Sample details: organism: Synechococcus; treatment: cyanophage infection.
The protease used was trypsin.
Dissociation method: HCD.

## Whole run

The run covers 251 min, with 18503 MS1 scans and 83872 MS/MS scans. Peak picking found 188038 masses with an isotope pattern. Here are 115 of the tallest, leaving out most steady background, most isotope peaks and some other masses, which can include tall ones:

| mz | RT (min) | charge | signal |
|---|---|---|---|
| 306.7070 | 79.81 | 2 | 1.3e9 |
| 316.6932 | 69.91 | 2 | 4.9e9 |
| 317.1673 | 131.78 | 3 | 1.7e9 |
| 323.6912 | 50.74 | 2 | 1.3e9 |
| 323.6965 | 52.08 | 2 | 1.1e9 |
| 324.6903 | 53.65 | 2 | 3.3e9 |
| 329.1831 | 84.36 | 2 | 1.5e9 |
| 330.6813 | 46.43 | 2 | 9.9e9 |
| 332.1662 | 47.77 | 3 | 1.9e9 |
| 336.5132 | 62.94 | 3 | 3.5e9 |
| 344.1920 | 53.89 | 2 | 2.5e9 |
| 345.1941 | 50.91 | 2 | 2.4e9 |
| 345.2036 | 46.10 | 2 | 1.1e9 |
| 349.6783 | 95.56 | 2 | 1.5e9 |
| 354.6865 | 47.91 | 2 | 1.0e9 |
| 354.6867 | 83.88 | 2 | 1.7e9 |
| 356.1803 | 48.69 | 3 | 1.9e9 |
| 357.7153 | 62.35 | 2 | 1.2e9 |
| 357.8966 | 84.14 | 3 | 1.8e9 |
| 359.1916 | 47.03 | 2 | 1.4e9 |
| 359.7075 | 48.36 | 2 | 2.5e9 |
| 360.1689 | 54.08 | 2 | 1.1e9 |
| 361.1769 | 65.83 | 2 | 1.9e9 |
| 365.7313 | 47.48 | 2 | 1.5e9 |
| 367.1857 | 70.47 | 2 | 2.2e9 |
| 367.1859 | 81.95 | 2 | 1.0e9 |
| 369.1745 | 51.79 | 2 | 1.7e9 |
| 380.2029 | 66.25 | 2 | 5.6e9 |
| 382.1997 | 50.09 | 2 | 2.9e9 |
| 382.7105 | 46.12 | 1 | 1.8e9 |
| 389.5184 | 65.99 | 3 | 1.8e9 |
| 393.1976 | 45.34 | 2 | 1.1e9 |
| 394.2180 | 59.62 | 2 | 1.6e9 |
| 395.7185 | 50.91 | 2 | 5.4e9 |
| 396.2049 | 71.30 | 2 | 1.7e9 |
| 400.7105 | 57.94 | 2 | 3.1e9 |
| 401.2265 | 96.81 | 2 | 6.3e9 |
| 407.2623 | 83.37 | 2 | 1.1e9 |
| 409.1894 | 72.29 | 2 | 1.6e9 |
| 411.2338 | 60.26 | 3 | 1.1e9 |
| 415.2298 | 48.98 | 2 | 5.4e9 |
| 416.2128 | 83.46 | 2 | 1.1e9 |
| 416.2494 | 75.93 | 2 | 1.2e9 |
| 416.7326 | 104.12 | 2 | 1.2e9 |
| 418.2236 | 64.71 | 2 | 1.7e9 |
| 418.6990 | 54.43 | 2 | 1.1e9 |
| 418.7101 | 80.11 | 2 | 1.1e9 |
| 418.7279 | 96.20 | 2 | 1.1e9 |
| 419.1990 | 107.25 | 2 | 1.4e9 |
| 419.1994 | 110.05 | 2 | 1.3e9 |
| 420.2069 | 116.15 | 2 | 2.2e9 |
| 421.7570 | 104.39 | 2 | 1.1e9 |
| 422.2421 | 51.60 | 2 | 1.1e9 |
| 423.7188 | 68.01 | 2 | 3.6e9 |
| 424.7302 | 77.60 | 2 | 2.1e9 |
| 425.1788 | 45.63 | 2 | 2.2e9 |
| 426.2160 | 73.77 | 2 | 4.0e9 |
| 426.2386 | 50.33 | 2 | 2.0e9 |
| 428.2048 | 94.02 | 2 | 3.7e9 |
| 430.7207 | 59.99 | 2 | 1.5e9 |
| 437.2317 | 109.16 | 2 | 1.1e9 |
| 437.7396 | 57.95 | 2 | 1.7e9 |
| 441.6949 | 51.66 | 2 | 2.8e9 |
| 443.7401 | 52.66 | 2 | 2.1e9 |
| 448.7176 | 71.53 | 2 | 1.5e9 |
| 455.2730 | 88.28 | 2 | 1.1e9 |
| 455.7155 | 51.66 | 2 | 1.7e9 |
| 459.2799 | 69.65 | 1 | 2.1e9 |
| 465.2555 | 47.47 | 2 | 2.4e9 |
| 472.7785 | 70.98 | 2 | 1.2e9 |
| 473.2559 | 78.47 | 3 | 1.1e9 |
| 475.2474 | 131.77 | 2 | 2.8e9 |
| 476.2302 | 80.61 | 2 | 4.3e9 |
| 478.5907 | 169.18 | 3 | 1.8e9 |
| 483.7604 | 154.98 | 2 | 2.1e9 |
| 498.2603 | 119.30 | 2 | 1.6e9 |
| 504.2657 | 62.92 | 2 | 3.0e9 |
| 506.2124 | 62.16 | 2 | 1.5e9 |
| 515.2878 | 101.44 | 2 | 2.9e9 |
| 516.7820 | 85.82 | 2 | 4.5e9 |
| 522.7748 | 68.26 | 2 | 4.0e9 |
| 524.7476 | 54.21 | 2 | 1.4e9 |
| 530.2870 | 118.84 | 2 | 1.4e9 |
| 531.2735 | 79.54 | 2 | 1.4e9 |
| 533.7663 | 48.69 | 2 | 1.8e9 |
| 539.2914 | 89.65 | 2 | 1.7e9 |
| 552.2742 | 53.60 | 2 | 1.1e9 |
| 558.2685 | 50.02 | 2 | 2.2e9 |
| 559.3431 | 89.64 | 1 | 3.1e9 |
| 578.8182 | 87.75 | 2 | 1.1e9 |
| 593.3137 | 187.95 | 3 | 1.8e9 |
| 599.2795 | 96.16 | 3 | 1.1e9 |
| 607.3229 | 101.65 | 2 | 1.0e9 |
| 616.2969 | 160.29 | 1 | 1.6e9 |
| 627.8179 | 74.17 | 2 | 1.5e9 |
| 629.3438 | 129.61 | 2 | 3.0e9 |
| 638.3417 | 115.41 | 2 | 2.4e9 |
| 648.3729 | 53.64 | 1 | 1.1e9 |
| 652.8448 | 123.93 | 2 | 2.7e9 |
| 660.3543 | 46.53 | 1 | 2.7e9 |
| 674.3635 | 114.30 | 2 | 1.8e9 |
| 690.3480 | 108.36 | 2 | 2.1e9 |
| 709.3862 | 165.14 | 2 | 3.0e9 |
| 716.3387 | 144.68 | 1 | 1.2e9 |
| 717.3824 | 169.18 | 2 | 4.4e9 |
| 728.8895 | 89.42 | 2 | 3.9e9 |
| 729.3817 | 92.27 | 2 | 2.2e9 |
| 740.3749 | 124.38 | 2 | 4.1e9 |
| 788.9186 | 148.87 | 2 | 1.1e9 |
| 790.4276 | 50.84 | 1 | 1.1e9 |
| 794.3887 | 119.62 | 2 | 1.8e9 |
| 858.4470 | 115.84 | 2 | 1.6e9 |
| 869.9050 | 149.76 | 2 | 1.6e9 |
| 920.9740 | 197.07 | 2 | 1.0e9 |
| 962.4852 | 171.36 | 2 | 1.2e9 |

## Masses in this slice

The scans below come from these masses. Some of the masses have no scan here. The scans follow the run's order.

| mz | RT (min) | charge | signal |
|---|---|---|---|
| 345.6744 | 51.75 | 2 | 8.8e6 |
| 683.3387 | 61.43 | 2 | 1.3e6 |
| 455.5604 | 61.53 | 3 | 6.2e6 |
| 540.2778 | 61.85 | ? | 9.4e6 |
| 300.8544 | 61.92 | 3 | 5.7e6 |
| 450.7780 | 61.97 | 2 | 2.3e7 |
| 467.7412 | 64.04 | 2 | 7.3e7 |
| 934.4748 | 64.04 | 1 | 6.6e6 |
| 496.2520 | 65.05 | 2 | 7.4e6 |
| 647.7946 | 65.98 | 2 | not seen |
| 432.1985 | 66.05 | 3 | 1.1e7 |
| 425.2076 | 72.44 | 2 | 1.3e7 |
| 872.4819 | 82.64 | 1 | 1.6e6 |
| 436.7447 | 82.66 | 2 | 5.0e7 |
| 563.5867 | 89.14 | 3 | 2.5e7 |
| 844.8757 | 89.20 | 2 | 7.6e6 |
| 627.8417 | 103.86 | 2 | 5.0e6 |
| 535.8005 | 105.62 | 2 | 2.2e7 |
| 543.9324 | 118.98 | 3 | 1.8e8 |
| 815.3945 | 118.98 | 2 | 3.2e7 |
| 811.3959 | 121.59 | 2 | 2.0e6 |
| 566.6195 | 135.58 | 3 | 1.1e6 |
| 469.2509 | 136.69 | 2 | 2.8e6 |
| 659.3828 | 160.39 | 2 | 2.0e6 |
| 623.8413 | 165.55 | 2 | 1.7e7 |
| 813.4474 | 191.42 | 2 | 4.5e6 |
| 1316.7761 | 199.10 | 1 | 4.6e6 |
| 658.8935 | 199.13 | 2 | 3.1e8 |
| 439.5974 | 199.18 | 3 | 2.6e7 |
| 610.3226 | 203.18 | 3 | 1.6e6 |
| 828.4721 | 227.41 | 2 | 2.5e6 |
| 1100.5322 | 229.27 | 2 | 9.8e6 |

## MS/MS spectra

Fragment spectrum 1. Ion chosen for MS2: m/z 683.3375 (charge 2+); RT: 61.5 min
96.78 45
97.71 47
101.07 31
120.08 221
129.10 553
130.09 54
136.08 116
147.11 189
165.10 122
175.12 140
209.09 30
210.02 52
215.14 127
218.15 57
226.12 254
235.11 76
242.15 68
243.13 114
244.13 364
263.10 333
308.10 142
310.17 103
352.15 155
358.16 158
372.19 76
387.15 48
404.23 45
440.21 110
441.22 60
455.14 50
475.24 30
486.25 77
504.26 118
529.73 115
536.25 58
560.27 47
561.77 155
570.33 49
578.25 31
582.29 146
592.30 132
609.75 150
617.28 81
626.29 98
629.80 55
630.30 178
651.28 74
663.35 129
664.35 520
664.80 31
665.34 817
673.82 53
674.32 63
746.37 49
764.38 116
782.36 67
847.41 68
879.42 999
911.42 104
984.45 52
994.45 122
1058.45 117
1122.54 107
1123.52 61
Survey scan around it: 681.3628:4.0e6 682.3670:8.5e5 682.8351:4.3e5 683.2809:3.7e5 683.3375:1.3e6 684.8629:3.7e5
Annotation:
* 147.11 = y1
* 218.15 = y2
* 582.29 = y6
* 782.36 = y8
* 879.42 = y9
* 440.21 = y9^2
* 504.26 = y10^2
* 1122.54 = y11
* 561.77 = y11^2
* 626.29 = y12^2
* 243.13 = b2
* 358.16 = b3
* 486.25 = b4
* 984.45 = b10
* 129.10 = y1-18
* 130.09 = y1-17
* 617.28 = y12-18^2
* 215.14 = a2
* 673.82 = parent-18^2
* 674.32 = parent-17^2
* 136.08 = immonium Y
Suggested sequence: LEDKPAESGGYAK as its M+1 isotope
Posterior probability: 99%

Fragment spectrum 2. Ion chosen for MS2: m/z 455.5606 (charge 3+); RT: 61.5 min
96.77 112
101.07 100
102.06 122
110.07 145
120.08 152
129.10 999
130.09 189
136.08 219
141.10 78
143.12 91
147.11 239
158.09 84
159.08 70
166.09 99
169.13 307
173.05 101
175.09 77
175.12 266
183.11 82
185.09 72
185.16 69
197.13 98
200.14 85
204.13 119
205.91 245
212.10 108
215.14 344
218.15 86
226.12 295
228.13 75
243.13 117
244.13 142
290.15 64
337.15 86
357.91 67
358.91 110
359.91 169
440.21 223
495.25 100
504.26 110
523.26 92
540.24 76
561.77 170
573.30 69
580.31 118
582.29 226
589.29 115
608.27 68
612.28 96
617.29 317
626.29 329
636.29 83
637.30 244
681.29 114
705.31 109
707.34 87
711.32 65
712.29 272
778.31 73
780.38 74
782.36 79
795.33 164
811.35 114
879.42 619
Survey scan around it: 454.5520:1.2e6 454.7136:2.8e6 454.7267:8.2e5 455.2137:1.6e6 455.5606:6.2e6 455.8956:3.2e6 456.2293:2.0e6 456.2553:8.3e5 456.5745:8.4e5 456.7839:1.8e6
Annotation:
* 147.11 = y1
* 218.15 = y2
* 495.25 = y5
* 582.29 = y6
* 711.32 = y7
* 782.36 = y8
* 879.42 = y9
* 440.21 = y9^2
* 504.26 = y10^2
* 561.77 = y11^2
* 626.29 = y12^2
* 243.13 = b2
* 129.10 = y1-18
* 130.09 = y1-17
* 200.14 = y2-18
* 617.29 = y12-18^2
* 215.14 = a2
* 102.06 = immonium E
* 136.08 = immonium Y
Suggested sequence: LEDKPAESGGYAK
Posterior probability: 99%

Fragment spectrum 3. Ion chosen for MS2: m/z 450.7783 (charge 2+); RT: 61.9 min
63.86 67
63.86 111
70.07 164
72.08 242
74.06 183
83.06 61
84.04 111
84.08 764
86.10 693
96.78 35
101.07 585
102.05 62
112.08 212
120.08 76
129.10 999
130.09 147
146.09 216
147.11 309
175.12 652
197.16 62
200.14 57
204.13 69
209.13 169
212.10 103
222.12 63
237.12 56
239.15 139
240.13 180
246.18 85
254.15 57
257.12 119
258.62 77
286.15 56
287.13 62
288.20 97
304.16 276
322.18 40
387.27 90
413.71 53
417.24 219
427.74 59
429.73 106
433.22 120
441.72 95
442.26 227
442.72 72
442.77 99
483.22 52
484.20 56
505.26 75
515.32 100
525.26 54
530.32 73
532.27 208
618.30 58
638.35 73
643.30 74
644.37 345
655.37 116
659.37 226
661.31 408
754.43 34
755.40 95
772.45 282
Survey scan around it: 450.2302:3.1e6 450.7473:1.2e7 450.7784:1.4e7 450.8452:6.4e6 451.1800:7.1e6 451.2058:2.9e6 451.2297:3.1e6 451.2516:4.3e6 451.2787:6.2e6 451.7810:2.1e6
Annotation:
* 147.11 = y1
* 246.18 = y2
* 530.32 = y5
* 659.37 = y6
* 772.45 = y7
* 655.37 = b6
* 754.43 = b7
* 129.10 = y1-18
* 130.09 = y1-17
* 525.26 = b5-17
* 638.35 = b6-17
* 442.26 = parent-17^2
* 72.08 = immonium V
* 84.04 = immonium E-18
* 84.08 = immonium K-17
* 86.10 = immonium L/I
* 102.05 = immonium E
Suggested sequence: KLEGNIVK
Posterior probability: 98%

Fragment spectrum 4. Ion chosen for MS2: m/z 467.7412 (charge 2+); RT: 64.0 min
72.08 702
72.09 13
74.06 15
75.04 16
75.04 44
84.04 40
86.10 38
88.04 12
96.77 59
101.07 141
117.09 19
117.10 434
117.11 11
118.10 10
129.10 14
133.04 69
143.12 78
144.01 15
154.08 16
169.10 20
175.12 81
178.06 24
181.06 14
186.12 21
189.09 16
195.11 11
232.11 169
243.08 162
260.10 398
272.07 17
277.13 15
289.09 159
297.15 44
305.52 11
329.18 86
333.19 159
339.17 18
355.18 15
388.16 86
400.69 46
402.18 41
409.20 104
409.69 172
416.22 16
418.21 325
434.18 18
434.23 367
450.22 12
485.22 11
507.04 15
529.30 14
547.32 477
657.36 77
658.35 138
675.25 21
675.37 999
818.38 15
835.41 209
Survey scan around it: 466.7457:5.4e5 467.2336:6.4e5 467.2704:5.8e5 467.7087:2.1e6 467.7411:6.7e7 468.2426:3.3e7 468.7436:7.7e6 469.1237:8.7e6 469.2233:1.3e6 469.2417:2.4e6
Annotation:
* 175.12 = y1
* 333.19 = y3
* 434.23 = y4
* 547.32 = y5
* 675.37 = y6
* 835.41 = y7
* 418.21 = y7^2
* 260.10 = b2
* 388.16 = b3
* 416.22 = y4-18
* 529.30 = y5-18
* 657.36 = y6-18
* 658.35 = y6-17
* 329.18 = y6-18^2
* 818.38 = y7-17
* 409.20 = y7-18^2
* 409.69 = y7-17^2
* 232.11 = a2
* 289.09 = internal C(+57.02)Q
* 402.18 = internal C(+57.02)QL
* 72.08 = immonium V
* 74.06 = immonium T
* 84.04 = immonium Q-17
* 86.10 = immonium L/I
* 101.07 = immonium Q
* 133.04 = immonium C(cam)
Suggested sequence: VC(+57.02)QLTGTR
Posterior probability: 99%

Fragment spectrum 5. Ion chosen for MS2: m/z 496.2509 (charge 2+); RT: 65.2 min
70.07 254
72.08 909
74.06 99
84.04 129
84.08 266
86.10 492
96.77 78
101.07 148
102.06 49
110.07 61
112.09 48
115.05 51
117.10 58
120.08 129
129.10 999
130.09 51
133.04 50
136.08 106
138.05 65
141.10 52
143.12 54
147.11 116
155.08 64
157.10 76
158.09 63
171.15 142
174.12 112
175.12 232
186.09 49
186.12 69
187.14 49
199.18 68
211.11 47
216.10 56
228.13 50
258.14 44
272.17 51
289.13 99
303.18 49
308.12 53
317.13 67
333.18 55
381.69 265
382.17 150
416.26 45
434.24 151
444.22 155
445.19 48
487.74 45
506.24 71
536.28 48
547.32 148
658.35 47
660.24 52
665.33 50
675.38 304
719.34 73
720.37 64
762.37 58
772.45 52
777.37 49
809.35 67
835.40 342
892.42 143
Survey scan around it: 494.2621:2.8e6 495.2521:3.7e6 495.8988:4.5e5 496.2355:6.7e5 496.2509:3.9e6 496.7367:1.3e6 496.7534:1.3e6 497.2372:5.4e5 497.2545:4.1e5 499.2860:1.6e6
Relative to scan 4, the neutral mass is about 57.02 Da heavier. Recurring here: scan 4's y1, y3, y4, y5, y6 and y7. Shifted by that mass: that scan's b2 to 317.13, b3 to 445.19.
Annotation:
* 175.12 = y1
* 333.18 = y3
* 434.24 = y4
* 547.32 = y5
* 675.38 = y6
* 835.40 = y7
* 157.10 = b1
* 317.13 = b2
* 445.19 = b3
* 158.09 = y1-17
* 658.35 = y6-17
* 129.10 = a1
* 289.13 = a2
* 487.74 = parent-17^2
* 72.08 = immonium V
* 74.06 = immonium T
* 84.04 = immonium Q-17
* 86.10 = immonium L/I
* 101.07 = immonium Q
* 112.09 = immonium R-17
* 133.04 = immonium C(cam)
Suggested sequence: (+57.02)-VC(+57.02)QLTGTR
Posterior probability: 90%

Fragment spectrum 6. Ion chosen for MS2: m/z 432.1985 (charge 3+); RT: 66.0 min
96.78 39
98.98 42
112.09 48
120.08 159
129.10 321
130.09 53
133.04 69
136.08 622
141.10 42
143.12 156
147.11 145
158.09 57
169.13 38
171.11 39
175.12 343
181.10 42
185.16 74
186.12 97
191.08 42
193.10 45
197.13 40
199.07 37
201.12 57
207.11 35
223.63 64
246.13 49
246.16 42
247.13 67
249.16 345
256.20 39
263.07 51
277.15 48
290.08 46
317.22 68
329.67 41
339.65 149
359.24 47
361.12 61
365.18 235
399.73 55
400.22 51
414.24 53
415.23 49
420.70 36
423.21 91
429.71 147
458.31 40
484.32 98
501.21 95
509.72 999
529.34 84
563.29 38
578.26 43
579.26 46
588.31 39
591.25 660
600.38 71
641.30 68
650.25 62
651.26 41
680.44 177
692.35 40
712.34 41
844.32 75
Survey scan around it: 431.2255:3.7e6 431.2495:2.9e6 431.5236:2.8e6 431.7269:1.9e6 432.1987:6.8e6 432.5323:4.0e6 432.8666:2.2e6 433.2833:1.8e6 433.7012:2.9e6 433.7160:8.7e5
Annotation:
* 175.12 = y1
* 223.63 = y3^2
* 329.67 = y5^2
* 365.18 = y6^2
* 429.71 = y7^2
* 509.72 = y8^2
* 591.25 = y9^2
* 277.15 = b2
* 158.09 = y1-17
* 641.30 = y5-17
* 712.34 = y6-17
* 420.70 = y7-18^2
* 501.21 = y8-17^2
* 249.16 = a2
* 290.08 = internal C(+57.02)E
* 361.12 = internal C(+57.02)EA
* 112.09 = immonium R-17
* 133.04 = immonium C(cam)
* 136.08 = immonium Y
Suggested sequence: LYC(+57.02)EAPDRDR
Posterior probability: 99%

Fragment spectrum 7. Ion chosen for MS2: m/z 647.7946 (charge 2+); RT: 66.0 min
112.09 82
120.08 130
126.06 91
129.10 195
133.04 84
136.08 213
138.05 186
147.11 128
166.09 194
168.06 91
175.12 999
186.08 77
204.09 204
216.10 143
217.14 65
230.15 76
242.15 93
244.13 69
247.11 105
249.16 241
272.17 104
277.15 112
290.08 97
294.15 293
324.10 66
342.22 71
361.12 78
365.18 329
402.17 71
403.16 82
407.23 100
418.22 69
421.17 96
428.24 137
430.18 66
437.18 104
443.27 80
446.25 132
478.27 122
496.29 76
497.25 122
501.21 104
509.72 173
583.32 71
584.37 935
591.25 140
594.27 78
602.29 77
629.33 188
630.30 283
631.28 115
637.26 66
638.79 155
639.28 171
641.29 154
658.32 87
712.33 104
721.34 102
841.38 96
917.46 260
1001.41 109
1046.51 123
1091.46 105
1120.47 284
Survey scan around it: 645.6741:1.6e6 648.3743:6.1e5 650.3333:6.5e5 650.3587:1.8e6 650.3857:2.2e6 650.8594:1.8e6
Same neutral mass as scan 6, at another charge and at about the same time. Recurring here: that scan's b2, y1, y6^2, y8^2 and y9^2.
Annotation:
* 175.12 = y1
* 446.25 = y3
* 658.32 = y5
* 365.18 = y6^2
* 509.72 = y8^2
* 591.25 = y9^2
* 277.15 = b2
* 437.18 = b3
* 637.26 = b5
* 1120.47 = b9
* 428.24 = y3-18
* 641.29 = y5-17
* 712.33 = y6-17
* 841.38 = y7-17
* 1001.41 = y8-17
* 501.21 = y8-17^2
* 249.16 = a2
* 638.79 = parent-18^2
* 639.28 = parent-17^2
* 361.12 = internal C(+57.02)EA
* 112.09 = immonium R-17
* 133.04 = immonium C(cam)
* 136.08 = immonium Y
Suggested sequence: LYC(+57.02)EAPDRDR
Posterior probability: 99%

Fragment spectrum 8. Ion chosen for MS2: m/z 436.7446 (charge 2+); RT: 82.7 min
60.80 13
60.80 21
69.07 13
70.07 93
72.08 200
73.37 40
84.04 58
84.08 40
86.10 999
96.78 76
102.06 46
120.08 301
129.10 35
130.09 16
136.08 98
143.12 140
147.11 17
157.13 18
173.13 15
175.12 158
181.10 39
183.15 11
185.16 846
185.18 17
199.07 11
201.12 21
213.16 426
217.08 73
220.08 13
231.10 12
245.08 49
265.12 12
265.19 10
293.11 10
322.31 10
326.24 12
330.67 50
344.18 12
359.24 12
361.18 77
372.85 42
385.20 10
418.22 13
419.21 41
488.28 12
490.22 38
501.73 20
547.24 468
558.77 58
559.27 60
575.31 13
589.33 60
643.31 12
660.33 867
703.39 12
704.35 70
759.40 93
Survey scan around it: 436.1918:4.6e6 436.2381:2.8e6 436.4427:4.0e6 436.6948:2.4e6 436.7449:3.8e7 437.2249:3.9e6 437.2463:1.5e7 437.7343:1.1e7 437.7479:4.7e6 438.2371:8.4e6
Annotation:
* 175.12 = y1
* 361.18 = y3
* 490.22 = y4
* 547.24 = y5
* 660.33 = y6
* 330.67 = y6^2
* 759.40 = y7
* 213.16 = b2
* 326.24 = b3
* 643.31 = y6-17
* 185.16 = a2
* 72.08 = immonium V
* 84.04 = immonium E-18
* 86.10 = immonium L/I
* 102.06 = immonium E
Suggested sequence: IVIGEGER
Posterior probability: 99%

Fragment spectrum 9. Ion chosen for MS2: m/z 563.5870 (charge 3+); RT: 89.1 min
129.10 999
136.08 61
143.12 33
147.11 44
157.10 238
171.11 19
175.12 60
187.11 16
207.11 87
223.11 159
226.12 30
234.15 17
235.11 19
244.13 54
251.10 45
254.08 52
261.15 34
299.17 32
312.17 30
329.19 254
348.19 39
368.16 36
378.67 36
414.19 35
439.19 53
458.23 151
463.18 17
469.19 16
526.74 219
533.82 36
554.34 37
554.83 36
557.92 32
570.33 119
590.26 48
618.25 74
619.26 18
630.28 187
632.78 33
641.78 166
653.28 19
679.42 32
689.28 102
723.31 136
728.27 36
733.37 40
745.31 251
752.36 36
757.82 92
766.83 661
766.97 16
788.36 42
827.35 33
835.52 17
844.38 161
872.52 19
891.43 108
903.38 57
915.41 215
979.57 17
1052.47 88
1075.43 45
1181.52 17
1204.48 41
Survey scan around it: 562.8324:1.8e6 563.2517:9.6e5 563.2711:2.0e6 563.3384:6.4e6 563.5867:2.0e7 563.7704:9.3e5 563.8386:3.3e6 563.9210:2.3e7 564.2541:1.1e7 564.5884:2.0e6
Annotation:
* 175.12 = y1
* 329.19 = y3
* 458.23 = y4
* 630.28 = y6
* 745.31 = y7
* 844.38 = y8
* 915.41 = y9
* 1052.47 = y10
* 526.74 = y10^2
* 1181.52 = y11
* 641.78 = y12^2
* 723.31 = y13^2
* 766.83 = y14^2
* 157.10 = b2
* 244.13 = b3
* 757.82 = b15^2
* 312.17 = y3-17
* 827.35 = y8-17
* 632.78 = y12-18^2
* 226.12 = b3-18
* 378.67 = b7-18^2
* 414.19 = b8-18^2
* 129.10 = a2
* 143.12 = internal AV-28
* 171.11 = internal AV
* 187.11 = internal VS
* 223.11 = internal SY-28
* 251.10 = internal SY
* 368.16 = internal TEH
* 439.19 = internal TEHA
* 136.08 = immonium Y
Suggested sequence: GVSYTEHAVDGDEPGR
Posterior probability: 99%

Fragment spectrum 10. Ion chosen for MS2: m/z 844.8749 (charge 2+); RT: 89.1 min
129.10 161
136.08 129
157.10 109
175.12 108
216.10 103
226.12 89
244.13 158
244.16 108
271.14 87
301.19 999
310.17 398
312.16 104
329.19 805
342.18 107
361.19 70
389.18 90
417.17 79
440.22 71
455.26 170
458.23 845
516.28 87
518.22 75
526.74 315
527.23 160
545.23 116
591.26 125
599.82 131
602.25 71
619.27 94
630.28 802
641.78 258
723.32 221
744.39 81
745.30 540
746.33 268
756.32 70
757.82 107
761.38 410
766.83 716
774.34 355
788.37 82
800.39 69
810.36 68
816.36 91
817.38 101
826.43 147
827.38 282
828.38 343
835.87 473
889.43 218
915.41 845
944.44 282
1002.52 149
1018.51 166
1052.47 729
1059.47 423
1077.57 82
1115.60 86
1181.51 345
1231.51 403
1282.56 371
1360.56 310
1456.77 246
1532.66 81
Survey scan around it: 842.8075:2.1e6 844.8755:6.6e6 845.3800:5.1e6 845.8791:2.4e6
The same neutral mass as scan 9, in a different charge state and at about the same time. Recurring here: that scan's y7, y9, y10, y10^2, y11, y12^2, y13^2 and y14^2.
Annotation:
* 175.12 = y1
* 329.19 = y3
* 458.23 = y4
* 630.28 = y6
* 745.30 = y7
* 915.41 = y9
* 1052.47 = y10
* 526.74 = y10^2
* 1181.51 = y11
* 591.26 = y11^2
* 1282.56 = y12
* 641.78 = y12^2
* 723.32 = y13^2
* 1532.66 = y14
* 766.83 = y14^2
* 816.36 = y15^2
* 157.10 = b2
* 244.13 = b3
* 774.34 = b7
* 944.44 = b9
* 1059.47 = b10
* 1231.51 = b12
* 1360.56 = b13
* 757.82 = b15^2
* 312.16 = y3-17
* 440.22 = y4-18
* 226.12 = b3-18
* 389.18 = b4-18
* 619.27 = b6-18
* 756.32 = b7-18
* 129.10 = a2
* 835.87 = parent-18^2
* 136.08 = immonium Y
Suggested sequence: GVSYTEHAVDGDEPGR
Posterior probability: 99%

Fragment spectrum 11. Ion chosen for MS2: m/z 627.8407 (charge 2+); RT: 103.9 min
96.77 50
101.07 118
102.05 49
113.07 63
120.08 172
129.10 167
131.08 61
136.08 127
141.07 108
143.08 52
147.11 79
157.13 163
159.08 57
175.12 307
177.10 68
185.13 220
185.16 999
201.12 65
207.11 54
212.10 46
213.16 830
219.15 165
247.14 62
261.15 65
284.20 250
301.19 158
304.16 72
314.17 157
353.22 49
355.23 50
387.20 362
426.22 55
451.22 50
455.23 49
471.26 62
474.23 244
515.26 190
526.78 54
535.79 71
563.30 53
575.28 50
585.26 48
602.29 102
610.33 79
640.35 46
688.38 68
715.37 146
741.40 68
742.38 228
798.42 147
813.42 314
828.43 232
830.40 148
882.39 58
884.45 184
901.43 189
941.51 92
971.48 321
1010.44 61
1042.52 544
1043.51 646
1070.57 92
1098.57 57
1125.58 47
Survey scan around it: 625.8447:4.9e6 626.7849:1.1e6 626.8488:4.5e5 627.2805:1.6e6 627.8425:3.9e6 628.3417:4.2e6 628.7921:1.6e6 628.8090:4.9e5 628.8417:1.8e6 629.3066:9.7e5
Annotation:
* 175.12 = y1
* 387.20 = y3
* 515.26 = y4
* 742.38 = y6
* 813.42 = y7
* 884.45 = y8
* 971.48 = y9
* 1042.52 = y10
* 213.16 = b2
* 284.20 = b3
* 353.22 = b4-18
* 185.16 = a2
* 131.08 = internal AS-28
* 141.07 = internal AS-18
* 143.08 = internal AA
* 157.13 = internal LA-28
* 159.08 = internal AS
* 185.13 = internal LA
* 101.07 = immonium Q
Suggested sequence: VLASAANLQPDR
Posterior probability: 99%
Apparently also in the isolation window: IVAAADLQPSDR (2+), giving b4 355.23, y4 474.23, y5 602.29, y6 715.37, y7 830.40, y8 901.43, y10 1043.51

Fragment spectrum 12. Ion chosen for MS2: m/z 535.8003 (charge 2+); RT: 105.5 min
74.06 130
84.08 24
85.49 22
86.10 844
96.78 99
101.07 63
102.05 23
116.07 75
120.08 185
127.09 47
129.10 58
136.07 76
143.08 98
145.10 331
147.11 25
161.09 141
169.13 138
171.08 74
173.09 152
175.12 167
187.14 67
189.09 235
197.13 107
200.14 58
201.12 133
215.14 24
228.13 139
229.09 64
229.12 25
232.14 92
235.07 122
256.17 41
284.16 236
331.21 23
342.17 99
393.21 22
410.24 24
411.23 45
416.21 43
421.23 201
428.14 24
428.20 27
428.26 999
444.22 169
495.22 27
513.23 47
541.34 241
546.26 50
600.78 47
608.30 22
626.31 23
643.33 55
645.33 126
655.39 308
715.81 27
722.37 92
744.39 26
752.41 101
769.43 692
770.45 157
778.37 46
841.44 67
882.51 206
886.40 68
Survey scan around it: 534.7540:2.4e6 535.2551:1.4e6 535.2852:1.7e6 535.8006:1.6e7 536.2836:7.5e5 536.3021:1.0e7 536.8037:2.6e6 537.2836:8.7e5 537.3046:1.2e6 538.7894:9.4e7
Annotation:
* 175.12 = y1
* 232.14 = y2
* 331.21 = y3
* 428.26 = y4
* 541.34 = y5
* 655.39 = y6
* 769.43 = y7
* 882.51 = y8
* 189.09 = b2
* 416.21 = b4
* 643.33 = b6
* 411.23 = y4-17
* 752.41 = y7-17
* 171.08 = b2-18
* 284.16 = b3-18
* 513.23 = b5-17
* 626.31 = b6-17
* 161.09 = a2
* 169.13 = internal PV-28
* 187.14 = internal TI-28
* 197.13 = internal PV
* 200.14 = internal IN-28
* 215.14 = internal TI
* 228.13 = internal IN
* 229.09 = internal NN
* 342.17 = internal INN
* 74.06 = immonium T
* 86.10 = immonium L/I
Suggested sequence: STINNLPVGR
Posterior probability: 99%

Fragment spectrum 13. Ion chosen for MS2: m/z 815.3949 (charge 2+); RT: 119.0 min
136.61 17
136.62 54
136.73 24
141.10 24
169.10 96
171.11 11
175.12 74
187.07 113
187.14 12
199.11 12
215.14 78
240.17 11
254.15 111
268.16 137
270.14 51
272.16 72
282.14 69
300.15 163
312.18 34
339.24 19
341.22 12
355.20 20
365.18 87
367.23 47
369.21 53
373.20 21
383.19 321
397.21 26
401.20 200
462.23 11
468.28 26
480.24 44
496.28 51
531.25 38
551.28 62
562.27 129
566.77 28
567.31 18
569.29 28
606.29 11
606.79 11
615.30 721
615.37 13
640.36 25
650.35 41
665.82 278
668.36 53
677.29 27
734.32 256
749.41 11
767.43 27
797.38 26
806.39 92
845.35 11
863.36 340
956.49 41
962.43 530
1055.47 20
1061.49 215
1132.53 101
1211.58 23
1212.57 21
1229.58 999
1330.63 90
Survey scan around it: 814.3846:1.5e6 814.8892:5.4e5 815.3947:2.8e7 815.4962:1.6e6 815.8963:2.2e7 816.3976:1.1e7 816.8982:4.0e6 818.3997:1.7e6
Annotation:
* 175.12 = y1
* 312.18 = y2
* 562.27 = y4
* 677.29 = y5
* 734.32 = y6
* 863.36 = y7
* 962.43 = y8
* 1061.49 = y9
* 531.25 = y9^2
* 1132.53 = y10
* 566.77 = y10^2
* 1229.58 = y11
* 615.30 = y11^2
* 1330.63 = y12
* 665.82 = y12^2
* 187.07 = b2
* 300.15 = b3
* 401.20 = b4
* 569.29 = b6
* 668.36 = b7
* 767.43 = b8
* 845.35 = y7-18
* 1211.58 = y11-18
* 1212.57 = y11-17
* 606.29 = y11-18^2
* 282.14 = b3-18
* 383.19 = b4-18
* 480.24 = b5-18
* 551.28 = b6-18
* 650.35 = b7-18
* 749.41 = b8-18
* 272.16 = a3
* 373.20 = a4
* 640.36 = a7
* 806.39 = parent-18^2
* 141.10 = internal PA-28
* 169.10 = internal PA
* 171.11 = internal GI
* 187.14 = internal IT-28
* 199.11 = internal TP
* 215.14 = internal IT
* 268.16 = internal PAV
* 270.14 = internal TPA
* 367.23 = internal PAVV
* 369.21 = internal GITP
* 496.28 = internal PAVVE
* 606.79 = y11-18^2 iso1
Suggested sequence: EGITPAVVEGDSYHR
Posterior probability: 99%

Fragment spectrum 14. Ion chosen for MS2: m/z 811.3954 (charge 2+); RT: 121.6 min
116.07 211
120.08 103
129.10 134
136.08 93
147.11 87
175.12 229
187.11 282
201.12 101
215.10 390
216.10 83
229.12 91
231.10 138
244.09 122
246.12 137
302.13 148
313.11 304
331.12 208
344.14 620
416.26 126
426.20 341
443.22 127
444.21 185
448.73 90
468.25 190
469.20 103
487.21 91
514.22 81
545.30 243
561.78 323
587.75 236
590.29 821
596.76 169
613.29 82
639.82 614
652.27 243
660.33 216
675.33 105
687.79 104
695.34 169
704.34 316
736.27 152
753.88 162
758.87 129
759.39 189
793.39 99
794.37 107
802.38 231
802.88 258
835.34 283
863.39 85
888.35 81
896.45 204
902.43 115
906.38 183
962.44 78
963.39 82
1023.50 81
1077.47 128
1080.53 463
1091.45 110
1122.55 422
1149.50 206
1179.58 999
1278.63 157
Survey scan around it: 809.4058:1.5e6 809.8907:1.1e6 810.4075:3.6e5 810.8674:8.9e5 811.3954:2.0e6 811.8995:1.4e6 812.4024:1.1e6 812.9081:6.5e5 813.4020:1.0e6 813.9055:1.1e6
Annotation:
* 175.12 = y1
* 416.26 = y4
* 545.30 = y5
* 660.33 = y6
* 759.39 = y7
* 896.45 = y8
* 448.73 = y8^2
* 1122.55 = y10
* 561.78 = y10^2
* 1179.58 = y11
* 590.29 = y11^2
* 1278.63 = y12
* 639.82 = y12^2
* 704.34 = y13^2
* 753.88 = y14^2
* 215.10 = b2
* 344.14 = b3
* 443.22 = b4
* 863.39 = b8
* 1077.47 = b10
* 695.34 = y13-18^2
* 187.11 = a2
* 802.38 = parent-18^2
* 802.88 = parent-17^2
* 201.12 = internal VE-28
* 229.12 = internal VE
Suggested sequence: DVEVGPEHVDEGLAR
Posterior probability: 99%

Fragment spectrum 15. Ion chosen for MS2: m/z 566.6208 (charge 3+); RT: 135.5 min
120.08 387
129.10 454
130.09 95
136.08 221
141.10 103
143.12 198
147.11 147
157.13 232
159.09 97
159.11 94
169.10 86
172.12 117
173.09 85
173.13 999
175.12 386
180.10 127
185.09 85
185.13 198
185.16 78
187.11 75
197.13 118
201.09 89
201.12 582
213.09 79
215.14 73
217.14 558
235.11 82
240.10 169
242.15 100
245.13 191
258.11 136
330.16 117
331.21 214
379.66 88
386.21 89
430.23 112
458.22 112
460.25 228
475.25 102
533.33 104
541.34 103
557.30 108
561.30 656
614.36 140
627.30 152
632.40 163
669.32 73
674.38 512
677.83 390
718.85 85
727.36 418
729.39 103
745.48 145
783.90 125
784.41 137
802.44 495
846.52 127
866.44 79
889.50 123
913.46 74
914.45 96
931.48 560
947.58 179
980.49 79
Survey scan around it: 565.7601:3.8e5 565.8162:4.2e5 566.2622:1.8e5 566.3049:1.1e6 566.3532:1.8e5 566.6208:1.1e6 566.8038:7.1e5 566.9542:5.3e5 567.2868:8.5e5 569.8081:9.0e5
Annotation:
* 175.12 = y1
* 614.36 = y6
* 729.39 = y7
* 866.44 = y8
* 980.49 = y9
* 627.30 = y11^2
* 677.83 = y12^2
* 727.36 = y13^2
* 783.90 = y14^2
* 245.13 = b2
* 669.32 = y12-17^2
* 718.85 = y13-17^2
* 217.14 = a2
* 784.41 = y14^2 iso1
Suggested sequence: MLVTC(+57.02)LNHDGPTALR
Posterior probability: 99%

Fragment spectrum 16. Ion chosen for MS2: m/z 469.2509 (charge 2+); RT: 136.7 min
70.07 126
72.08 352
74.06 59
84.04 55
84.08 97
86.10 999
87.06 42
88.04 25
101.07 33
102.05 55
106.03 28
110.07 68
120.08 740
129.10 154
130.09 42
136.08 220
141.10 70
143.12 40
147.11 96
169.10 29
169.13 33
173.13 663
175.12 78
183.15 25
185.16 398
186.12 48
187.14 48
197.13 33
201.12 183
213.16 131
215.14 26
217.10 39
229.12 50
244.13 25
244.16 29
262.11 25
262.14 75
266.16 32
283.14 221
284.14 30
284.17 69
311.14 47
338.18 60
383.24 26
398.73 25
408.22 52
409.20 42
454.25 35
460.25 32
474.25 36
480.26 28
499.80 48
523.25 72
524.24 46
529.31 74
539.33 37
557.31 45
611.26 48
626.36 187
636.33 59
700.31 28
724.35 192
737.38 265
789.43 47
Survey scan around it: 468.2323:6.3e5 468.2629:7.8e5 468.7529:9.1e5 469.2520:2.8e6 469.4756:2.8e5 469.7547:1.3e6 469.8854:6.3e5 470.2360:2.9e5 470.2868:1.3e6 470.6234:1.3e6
Annotation:
* 147.11 = y1
* 408.22 = y3
* 523.25 = y4
* 636.33 = y5
* 737.38 = y6
* 201.12 = b2
* 129.10 = y1-18
* 130.09 = y1-17
* 173.13 = a2
* 460.25 = parent-18^2
* 187.14 = internal IT-28
* 197.13 = internal IT-18
* 215.14 = internal IT
* 229.12 = internal LD
* 74.06 = immonium T
* 84.08 = immonium K-17
* 86.10 = immonium L/I
* 87.06 = immonium N
* 88.04 = immonium D
* 120.08 = immonium F
Suggested sequence: SITLDNFK
Posterior probability: 99%

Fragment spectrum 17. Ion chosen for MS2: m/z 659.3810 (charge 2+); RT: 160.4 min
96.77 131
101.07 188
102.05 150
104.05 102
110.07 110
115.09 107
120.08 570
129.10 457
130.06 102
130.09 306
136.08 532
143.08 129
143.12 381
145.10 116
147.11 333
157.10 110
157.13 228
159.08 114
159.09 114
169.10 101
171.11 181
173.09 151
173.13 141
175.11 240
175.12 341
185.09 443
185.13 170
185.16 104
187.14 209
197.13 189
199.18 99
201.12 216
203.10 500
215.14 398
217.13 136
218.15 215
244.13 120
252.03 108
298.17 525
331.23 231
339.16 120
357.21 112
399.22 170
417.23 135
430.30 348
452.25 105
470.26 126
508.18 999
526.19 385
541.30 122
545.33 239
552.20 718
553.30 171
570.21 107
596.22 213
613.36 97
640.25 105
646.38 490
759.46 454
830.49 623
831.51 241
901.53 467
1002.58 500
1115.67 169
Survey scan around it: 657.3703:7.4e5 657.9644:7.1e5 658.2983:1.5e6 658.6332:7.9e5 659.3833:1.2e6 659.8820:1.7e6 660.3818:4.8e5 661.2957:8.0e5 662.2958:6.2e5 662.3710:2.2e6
Annotation:
* 147.11 = y1
* 218.15 = y2
* 331.23 = y3
* 430.30 = y4
* 545.33 = y5
* 646.38 = y6
* 759.46 = y7
* 830.49 = y8
* 901.53 = y9
* 1002.58 = y10
* 1115.67 = y11
* 203.10 = b2
* 417.23 = b4
* 129.10 = y1-18
* 130.09 = y1-17
* 201.12 = y2-17
* 185.09 = b2-18
* 298.17 = b3-18
* 399.22 = b4-18
* 470.26 = b5-18
* 541.30 = b6-18
* 175.11 = a2
* 115.09 = internal AA-28
* 143.08 = internal AA
* 145.10 = internal TA-28
* 157.13 = internal AI-28
* 173.09 = internal TA
* 185.13 = internal AI
* 187.14 = internal TL-28
* 197.13 = internal TL-18
* 215.14 = internal TL
* 244.13 = internal TAA
* 357.21 = internal LTAA
Suggested sequence: TTLTAAITN(+0.98)VLAK
Posterior probability: 99%

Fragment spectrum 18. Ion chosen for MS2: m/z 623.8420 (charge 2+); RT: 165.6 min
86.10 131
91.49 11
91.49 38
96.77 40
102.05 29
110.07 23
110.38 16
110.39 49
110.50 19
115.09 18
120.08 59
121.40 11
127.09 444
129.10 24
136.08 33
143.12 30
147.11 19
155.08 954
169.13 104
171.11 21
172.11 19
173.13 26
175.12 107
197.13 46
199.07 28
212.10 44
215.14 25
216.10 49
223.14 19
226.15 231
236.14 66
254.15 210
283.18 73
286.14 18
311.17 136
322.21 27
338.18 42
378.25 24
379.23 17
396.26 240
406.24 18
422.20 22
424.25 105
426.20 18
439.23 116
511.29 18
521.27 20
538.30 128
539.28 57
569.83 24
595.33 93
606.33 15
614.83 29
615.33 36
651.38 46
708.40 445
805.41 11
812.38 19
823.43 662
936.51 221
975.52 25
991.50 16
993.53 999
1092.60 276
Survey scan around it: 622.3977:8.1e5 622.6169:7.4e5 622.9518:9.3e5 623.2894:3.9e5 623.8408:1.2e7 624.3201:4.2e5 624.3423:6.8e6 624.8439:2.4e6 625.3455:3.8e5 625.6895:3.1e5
Annotation:
* 175.12 = y1
* 338.18 = y2
* 439.23 = y3
* 538.30 = y4
* 651.38 = y5
* 708.40 = y6
* 823.43 = y7
* 936.51 = y8
* 993.53 = y9
* 1092.60 = y10
* 595.33 = y11^2
* 155.08 = b2
* 254.15 = b3
* 311.17 = b4
* 424.25 = b5
* 539.28 = b6
* 422.20 = y3-17
* 805.41 = y7-18
* 975.52 = y9-18
* 236.14 = b3-18
* 406.24 = b5-18
* 521.27 = b6-18
* 127.09 = a2
* 226.15 = a3
* 283.18 = a4
* 396.26 = a5
* 511.29 = a6
* 614.83 = parent-18^2
* 615.33 = parent-17^2
* 143.12 = internal GL-28
* 169.13 = internal PV-28
* 171.11 = internal GL
* 197.13 = internal PV
* 286.14 = internal GLD
* 86.10 = immonium L/I
* 136.08 = immonium Y
Suggested sequence: GPVGLDGLVTYR
Posterior probability: 99%

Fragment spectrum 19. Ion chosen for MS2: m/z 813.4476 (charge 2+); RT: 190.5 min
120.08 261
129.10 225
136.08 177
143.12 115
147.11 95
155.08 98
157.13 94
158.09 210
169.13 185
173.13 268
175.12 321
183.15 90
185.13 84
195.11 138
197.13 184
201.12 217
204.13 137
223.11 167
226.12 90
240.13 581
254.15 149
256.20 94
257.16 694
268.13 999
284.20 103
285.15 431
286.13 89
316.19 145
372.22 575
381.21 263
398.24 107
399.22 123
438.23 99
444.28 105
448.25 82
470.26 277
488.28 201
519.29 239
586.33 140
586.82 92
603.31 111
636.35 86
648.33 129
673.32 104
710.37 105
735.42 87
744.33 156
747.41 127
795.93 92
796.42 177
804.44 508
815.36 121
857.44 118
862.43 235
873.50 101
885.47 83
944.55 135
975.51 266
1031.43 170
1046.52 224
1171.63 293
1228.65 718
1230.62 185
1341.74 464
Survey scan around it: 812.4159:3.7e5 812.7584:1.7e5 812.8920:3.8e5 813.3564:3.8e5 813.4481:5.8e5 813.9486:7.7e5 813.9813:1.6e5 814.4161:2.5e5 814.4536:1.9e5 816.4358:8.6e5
Annotation:
* 147.11 = y1
* 204.13 = y2
* 372.22 = y4
* 519.29 = y5
* 648.33 = y6
* 747.41 = y7
* 862.43 = y8
* 975.51 = y9
* 1171.63 = y11
* 586.33 = y11^2
* 1228.65 = y12
* 1341.74 = y13
* 285.15 = b2
* 398.24 = b3
* 129.10 = y1-18
* 268.13 = b2-17
* 381.21 = b3-17
* 438.23 = b4-17
* 158.09 = a1
* 257.16 = a2
* 804.44 = parent-18^2
* 155.08 = internal GP
* 169.13 = internal PV-28
* 197.13 = internal PV
* 226.12 = internal PAG
* 254.15 = internal GPV
* 120.08 = immonium F
Suggested sequence: (+57.02)-QVIGPVLDVEFPAGK
Posterior probability: 45%

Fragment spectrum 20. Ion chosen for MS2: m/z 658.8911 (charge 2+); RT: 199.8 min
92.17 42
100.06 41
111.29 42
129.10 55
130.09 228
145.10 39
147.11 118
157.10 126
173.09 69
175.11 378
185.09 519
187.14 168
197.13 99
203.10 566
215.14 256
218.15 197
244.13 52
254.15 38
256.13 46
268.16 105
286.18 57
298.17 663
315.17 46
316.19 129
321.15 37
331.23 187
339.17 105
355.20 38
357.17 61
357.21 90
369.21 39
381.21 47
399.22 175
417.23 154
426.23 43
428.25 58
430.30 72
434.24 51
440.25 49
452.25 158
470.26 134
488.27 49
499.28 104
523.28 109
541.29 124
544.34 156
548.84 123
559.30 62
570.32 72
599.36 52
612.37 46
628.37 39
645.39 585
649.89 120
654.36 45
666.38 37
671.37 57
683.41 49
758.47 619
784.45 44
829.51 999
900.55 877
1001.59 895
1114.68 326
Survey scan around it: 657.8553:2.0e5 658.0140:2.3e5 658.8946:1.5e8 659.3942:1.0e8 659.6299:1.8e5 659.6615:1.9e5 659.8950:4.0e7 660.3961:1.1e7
Relative to scan 17, the neutral mass is about 0.98 Da lighter. Shared peaks include scan 17's b2, b4, y1, y2, y3 and y4. Shifted by that mass: that scan's y5 to 544.34, y6 to 645.39, y7 to 758.47, y8 to 829.51, y9 to 900.55.
Annotation:
* 147.11 = y1
* 218.15 = y2
* 331.23 = y3
* 430.30 = y4
* 544.34 = y5
* 645.39 = y6
* 758.47 = y7
* 829.51 = y8
* 900.55 = y9
* 1001.59 = y10
* 1114.68 = y11
* 203.10 = b2
* 316.19 = b3
* 417.23 = b4
* 488.27 = b5
* 559.30 = b6
* 129.10 = y1-18
* 130.09 = y1-17
* 628.37 = y6-17
* 548.84 = y11-18^2
* 599.36 = y12-18^2
* 185.09 = b2-18
* 298.17 = b3-18
* 399.22 = b4-18
* 470.26 = b5-18
* 541.29 = b6-18
* 175.11 = a2
* 649.89 = parent-18^2
* 145.10 = internal TA-28
* 173.09 = internal TA
* 187.14 = internal TL-28
* 197.13 = internal TL-18
* 215.14 = internal TL
* 244.13 = internal TAA
* 268.16 = internal LTA-18
* 286.18 = internal LTA
* 315.17 = internal TNV
* 357.21 = internal LTAA
Suggested sequence: TTLTAAITNVLAK
Posterior probability: 99%

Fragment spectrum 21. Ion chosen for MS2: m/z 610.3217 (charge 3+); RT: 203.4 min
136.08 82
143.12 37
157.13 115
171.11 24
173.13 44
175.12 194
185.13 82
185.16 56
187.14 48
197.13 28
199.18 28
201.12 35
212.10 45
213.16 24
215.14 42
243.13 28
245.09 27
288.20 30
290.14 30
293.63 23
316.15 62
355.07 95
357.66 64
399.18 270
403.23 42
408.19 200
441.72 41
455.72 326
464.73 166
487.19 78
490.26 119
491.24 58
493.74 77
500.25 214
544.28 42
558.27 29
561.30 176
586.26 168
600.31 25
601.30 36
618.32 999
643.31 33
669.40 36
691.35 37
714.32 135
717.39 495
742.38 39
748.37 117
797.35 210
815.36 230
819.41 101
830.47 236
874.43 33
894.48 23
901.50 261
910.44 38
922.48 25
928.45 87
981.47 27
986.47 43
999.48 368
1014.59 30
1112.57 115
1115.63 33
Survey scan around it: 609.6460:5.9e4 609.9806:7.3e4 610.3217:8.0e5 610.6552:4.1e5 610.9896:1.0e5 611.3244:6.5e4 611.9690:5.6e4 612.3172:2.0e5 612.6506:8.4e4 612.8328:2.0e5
Annotation:
* 175.12 = y1
* 290.14 = y2
* 403.23 = y3
* 490.26 = y4
* 561.30 = y5
* 618.32 = y6
* 717.39 = y7
* 830.47 = y8
* 901.50 = y9
* 1014.59 = y10
* 1115.63 = y11
* 487.19 = b4
* 586.26 = b5
* 293.63 = b5^2
* 714.32 = b6
* 357.66 = b6^2
* 815.36 = b7
* 408.19 = b7^2
* 928.45 = b8
* 464.73 = b8^2
* 999.48 = b9
* 500.25 = b9^2
* 1112.57 = b10
* 600.31 = y6-18
* 797.35 = b7-18
* 399.18 = b7-18^2
* 910.44 = b8-18
* 455.72 = b8-18^2
* 981.47 = b9-18
* 491.24 = b9-18^2
* 819.41 = b16-17^2
* 558.27 = a5
* 157.13 = internal LA-28
* 173.13 = internal SL-28
* 185.13 = internal LA
* 185.16 = internal LV-28
* 187.14 = internal TL-28
* 197.13 = internal TL-18
* 201.12 = internal SL
* 213.16 = internal LV
* 215.14 = internal TL
* 316.15 = internal SLD
* 136.08 = immonium Y
Suggested sequence: HADYVQTLALVGASLDR
Posterior probability: 99%

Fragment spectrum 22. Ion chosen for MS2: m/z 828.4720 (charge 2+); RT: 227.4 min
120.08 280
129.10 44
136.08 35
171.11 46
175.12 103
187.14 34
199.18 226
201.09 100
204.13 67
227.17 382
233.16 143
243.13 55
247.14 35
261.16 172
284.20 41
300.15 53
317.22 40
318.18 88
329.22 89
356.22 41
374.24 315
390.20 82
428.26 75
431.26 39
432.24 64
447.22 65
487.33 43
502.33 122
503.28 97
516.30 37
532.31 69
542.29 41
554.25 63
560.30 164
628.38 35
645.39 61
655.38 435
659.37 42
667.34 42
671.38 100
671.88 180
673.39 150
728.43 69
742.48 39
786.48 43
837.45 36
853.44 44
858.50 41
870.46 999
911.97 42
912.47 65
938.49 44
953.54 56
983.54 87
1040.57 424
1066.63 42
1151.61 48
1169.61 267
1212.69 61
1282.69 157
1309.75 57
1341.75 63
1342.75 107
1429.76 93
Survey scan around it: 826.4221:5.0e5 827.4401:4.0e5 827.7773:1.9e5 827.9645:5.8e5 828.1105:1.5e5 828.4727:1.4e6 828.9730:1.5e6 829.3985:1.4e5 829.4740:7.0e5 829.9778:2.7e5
Annotation: nothing assigned
Suggested sequence: none found

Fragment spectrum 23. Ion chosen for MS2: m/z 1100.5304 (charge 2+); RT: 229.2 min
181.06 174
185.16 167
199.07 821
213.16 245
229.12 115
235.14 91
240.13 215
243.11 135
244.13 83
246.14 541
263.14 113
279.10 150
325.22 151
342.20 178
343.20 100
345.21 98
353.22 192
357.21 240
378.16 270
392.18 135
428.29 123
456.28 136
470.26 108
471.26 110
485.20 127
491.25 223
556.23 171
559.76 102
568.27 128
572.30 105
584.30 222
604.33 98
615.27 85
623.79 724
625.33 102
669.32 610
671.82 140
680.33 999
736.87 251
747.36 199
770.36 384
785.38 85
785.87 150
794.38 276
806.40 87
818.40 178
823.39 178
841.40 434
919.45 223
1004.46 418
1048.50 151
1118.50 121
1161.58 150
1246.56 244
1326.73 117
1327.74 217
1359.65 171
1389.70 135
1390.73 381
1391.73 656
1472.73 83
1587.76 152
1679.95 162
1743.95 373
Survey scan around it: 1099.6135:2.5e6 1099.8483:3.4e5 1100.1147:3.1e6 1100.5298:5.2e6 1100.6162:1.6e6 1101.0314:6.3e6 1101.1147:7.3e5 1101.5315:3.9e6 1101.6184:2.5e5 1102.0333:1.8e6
Annotation: nothing assigned
Suggested sequence: unknown

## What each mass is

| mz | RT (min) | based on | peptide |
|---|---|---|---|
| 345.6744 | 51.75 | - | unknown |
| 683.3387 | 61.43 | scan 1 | LEDKPAESGGYAK as its M+1 isotope |
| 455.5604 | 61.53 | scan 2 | LEDKPAESGGYAK |
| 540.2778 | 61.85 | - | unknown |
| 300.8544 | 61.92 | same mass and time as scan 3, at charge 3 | KLEGNIVK |
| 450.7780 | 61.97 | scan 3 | KLEGNIVK |
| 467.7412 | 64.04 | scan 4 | VC(+57.02)QLTGTR |
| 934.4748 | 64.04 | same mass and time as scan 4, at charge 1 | VC(+57.02)QLTGTR |
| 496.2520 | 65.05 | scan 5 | (+57.02)-VC(+57.02)QLTGTR |
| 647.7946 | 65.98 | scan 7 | LYC(+57.02)EAPDRDR |
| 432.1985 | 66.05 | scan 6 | LYC(+57.02)EAPDRDR |
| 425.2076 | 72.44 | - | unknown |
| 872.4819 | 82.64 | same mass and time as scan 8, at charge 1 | IVIGEGER |
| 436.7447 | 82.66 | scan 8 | IVIGEGER |
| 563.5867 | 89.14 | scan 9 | GVSYTEHAVDGDEPGR |
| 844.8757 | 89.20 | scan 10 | GVSYTEHAVDGDEPGR |
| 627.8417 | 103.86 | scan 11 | VLASAANLQPDR |
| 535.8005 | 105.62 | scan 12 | STINNLPVGR |
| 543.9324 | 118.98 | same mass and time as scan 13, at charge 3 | EGITPAVVEGDSYHR |
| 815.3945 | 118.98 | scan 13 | EGITPAVVEGDSYHR |
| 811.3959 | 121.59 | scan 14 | DVEVGPEHVDEGLAR |
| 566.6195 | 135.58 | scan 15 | MLVTC(+57.02)LNHDGPTALR |
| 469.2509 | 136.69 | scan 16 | SITLDNFK |
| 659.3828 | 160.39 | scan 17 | TTLTAAITN(+0.98)VLAK |
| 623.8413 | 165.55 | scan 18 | GPVGLDGLVTYR |
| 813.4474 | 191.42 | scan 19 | (+57.02)-QVIGPVLDVEFPAGK (only a guess) |
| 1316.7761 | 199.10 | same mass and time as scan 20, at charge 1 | TTLTAAITNVLAK |
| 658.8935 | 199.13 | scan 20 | TTLTAAITNVLAK |
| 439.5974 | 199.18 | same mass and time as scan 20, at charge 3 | TTLTAAITNVLAK |
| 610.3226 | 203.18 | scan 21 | HADYVQTLALVGASLDR |
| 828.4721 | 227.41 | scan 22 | unknown |
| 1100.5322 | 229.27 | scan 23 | unknown |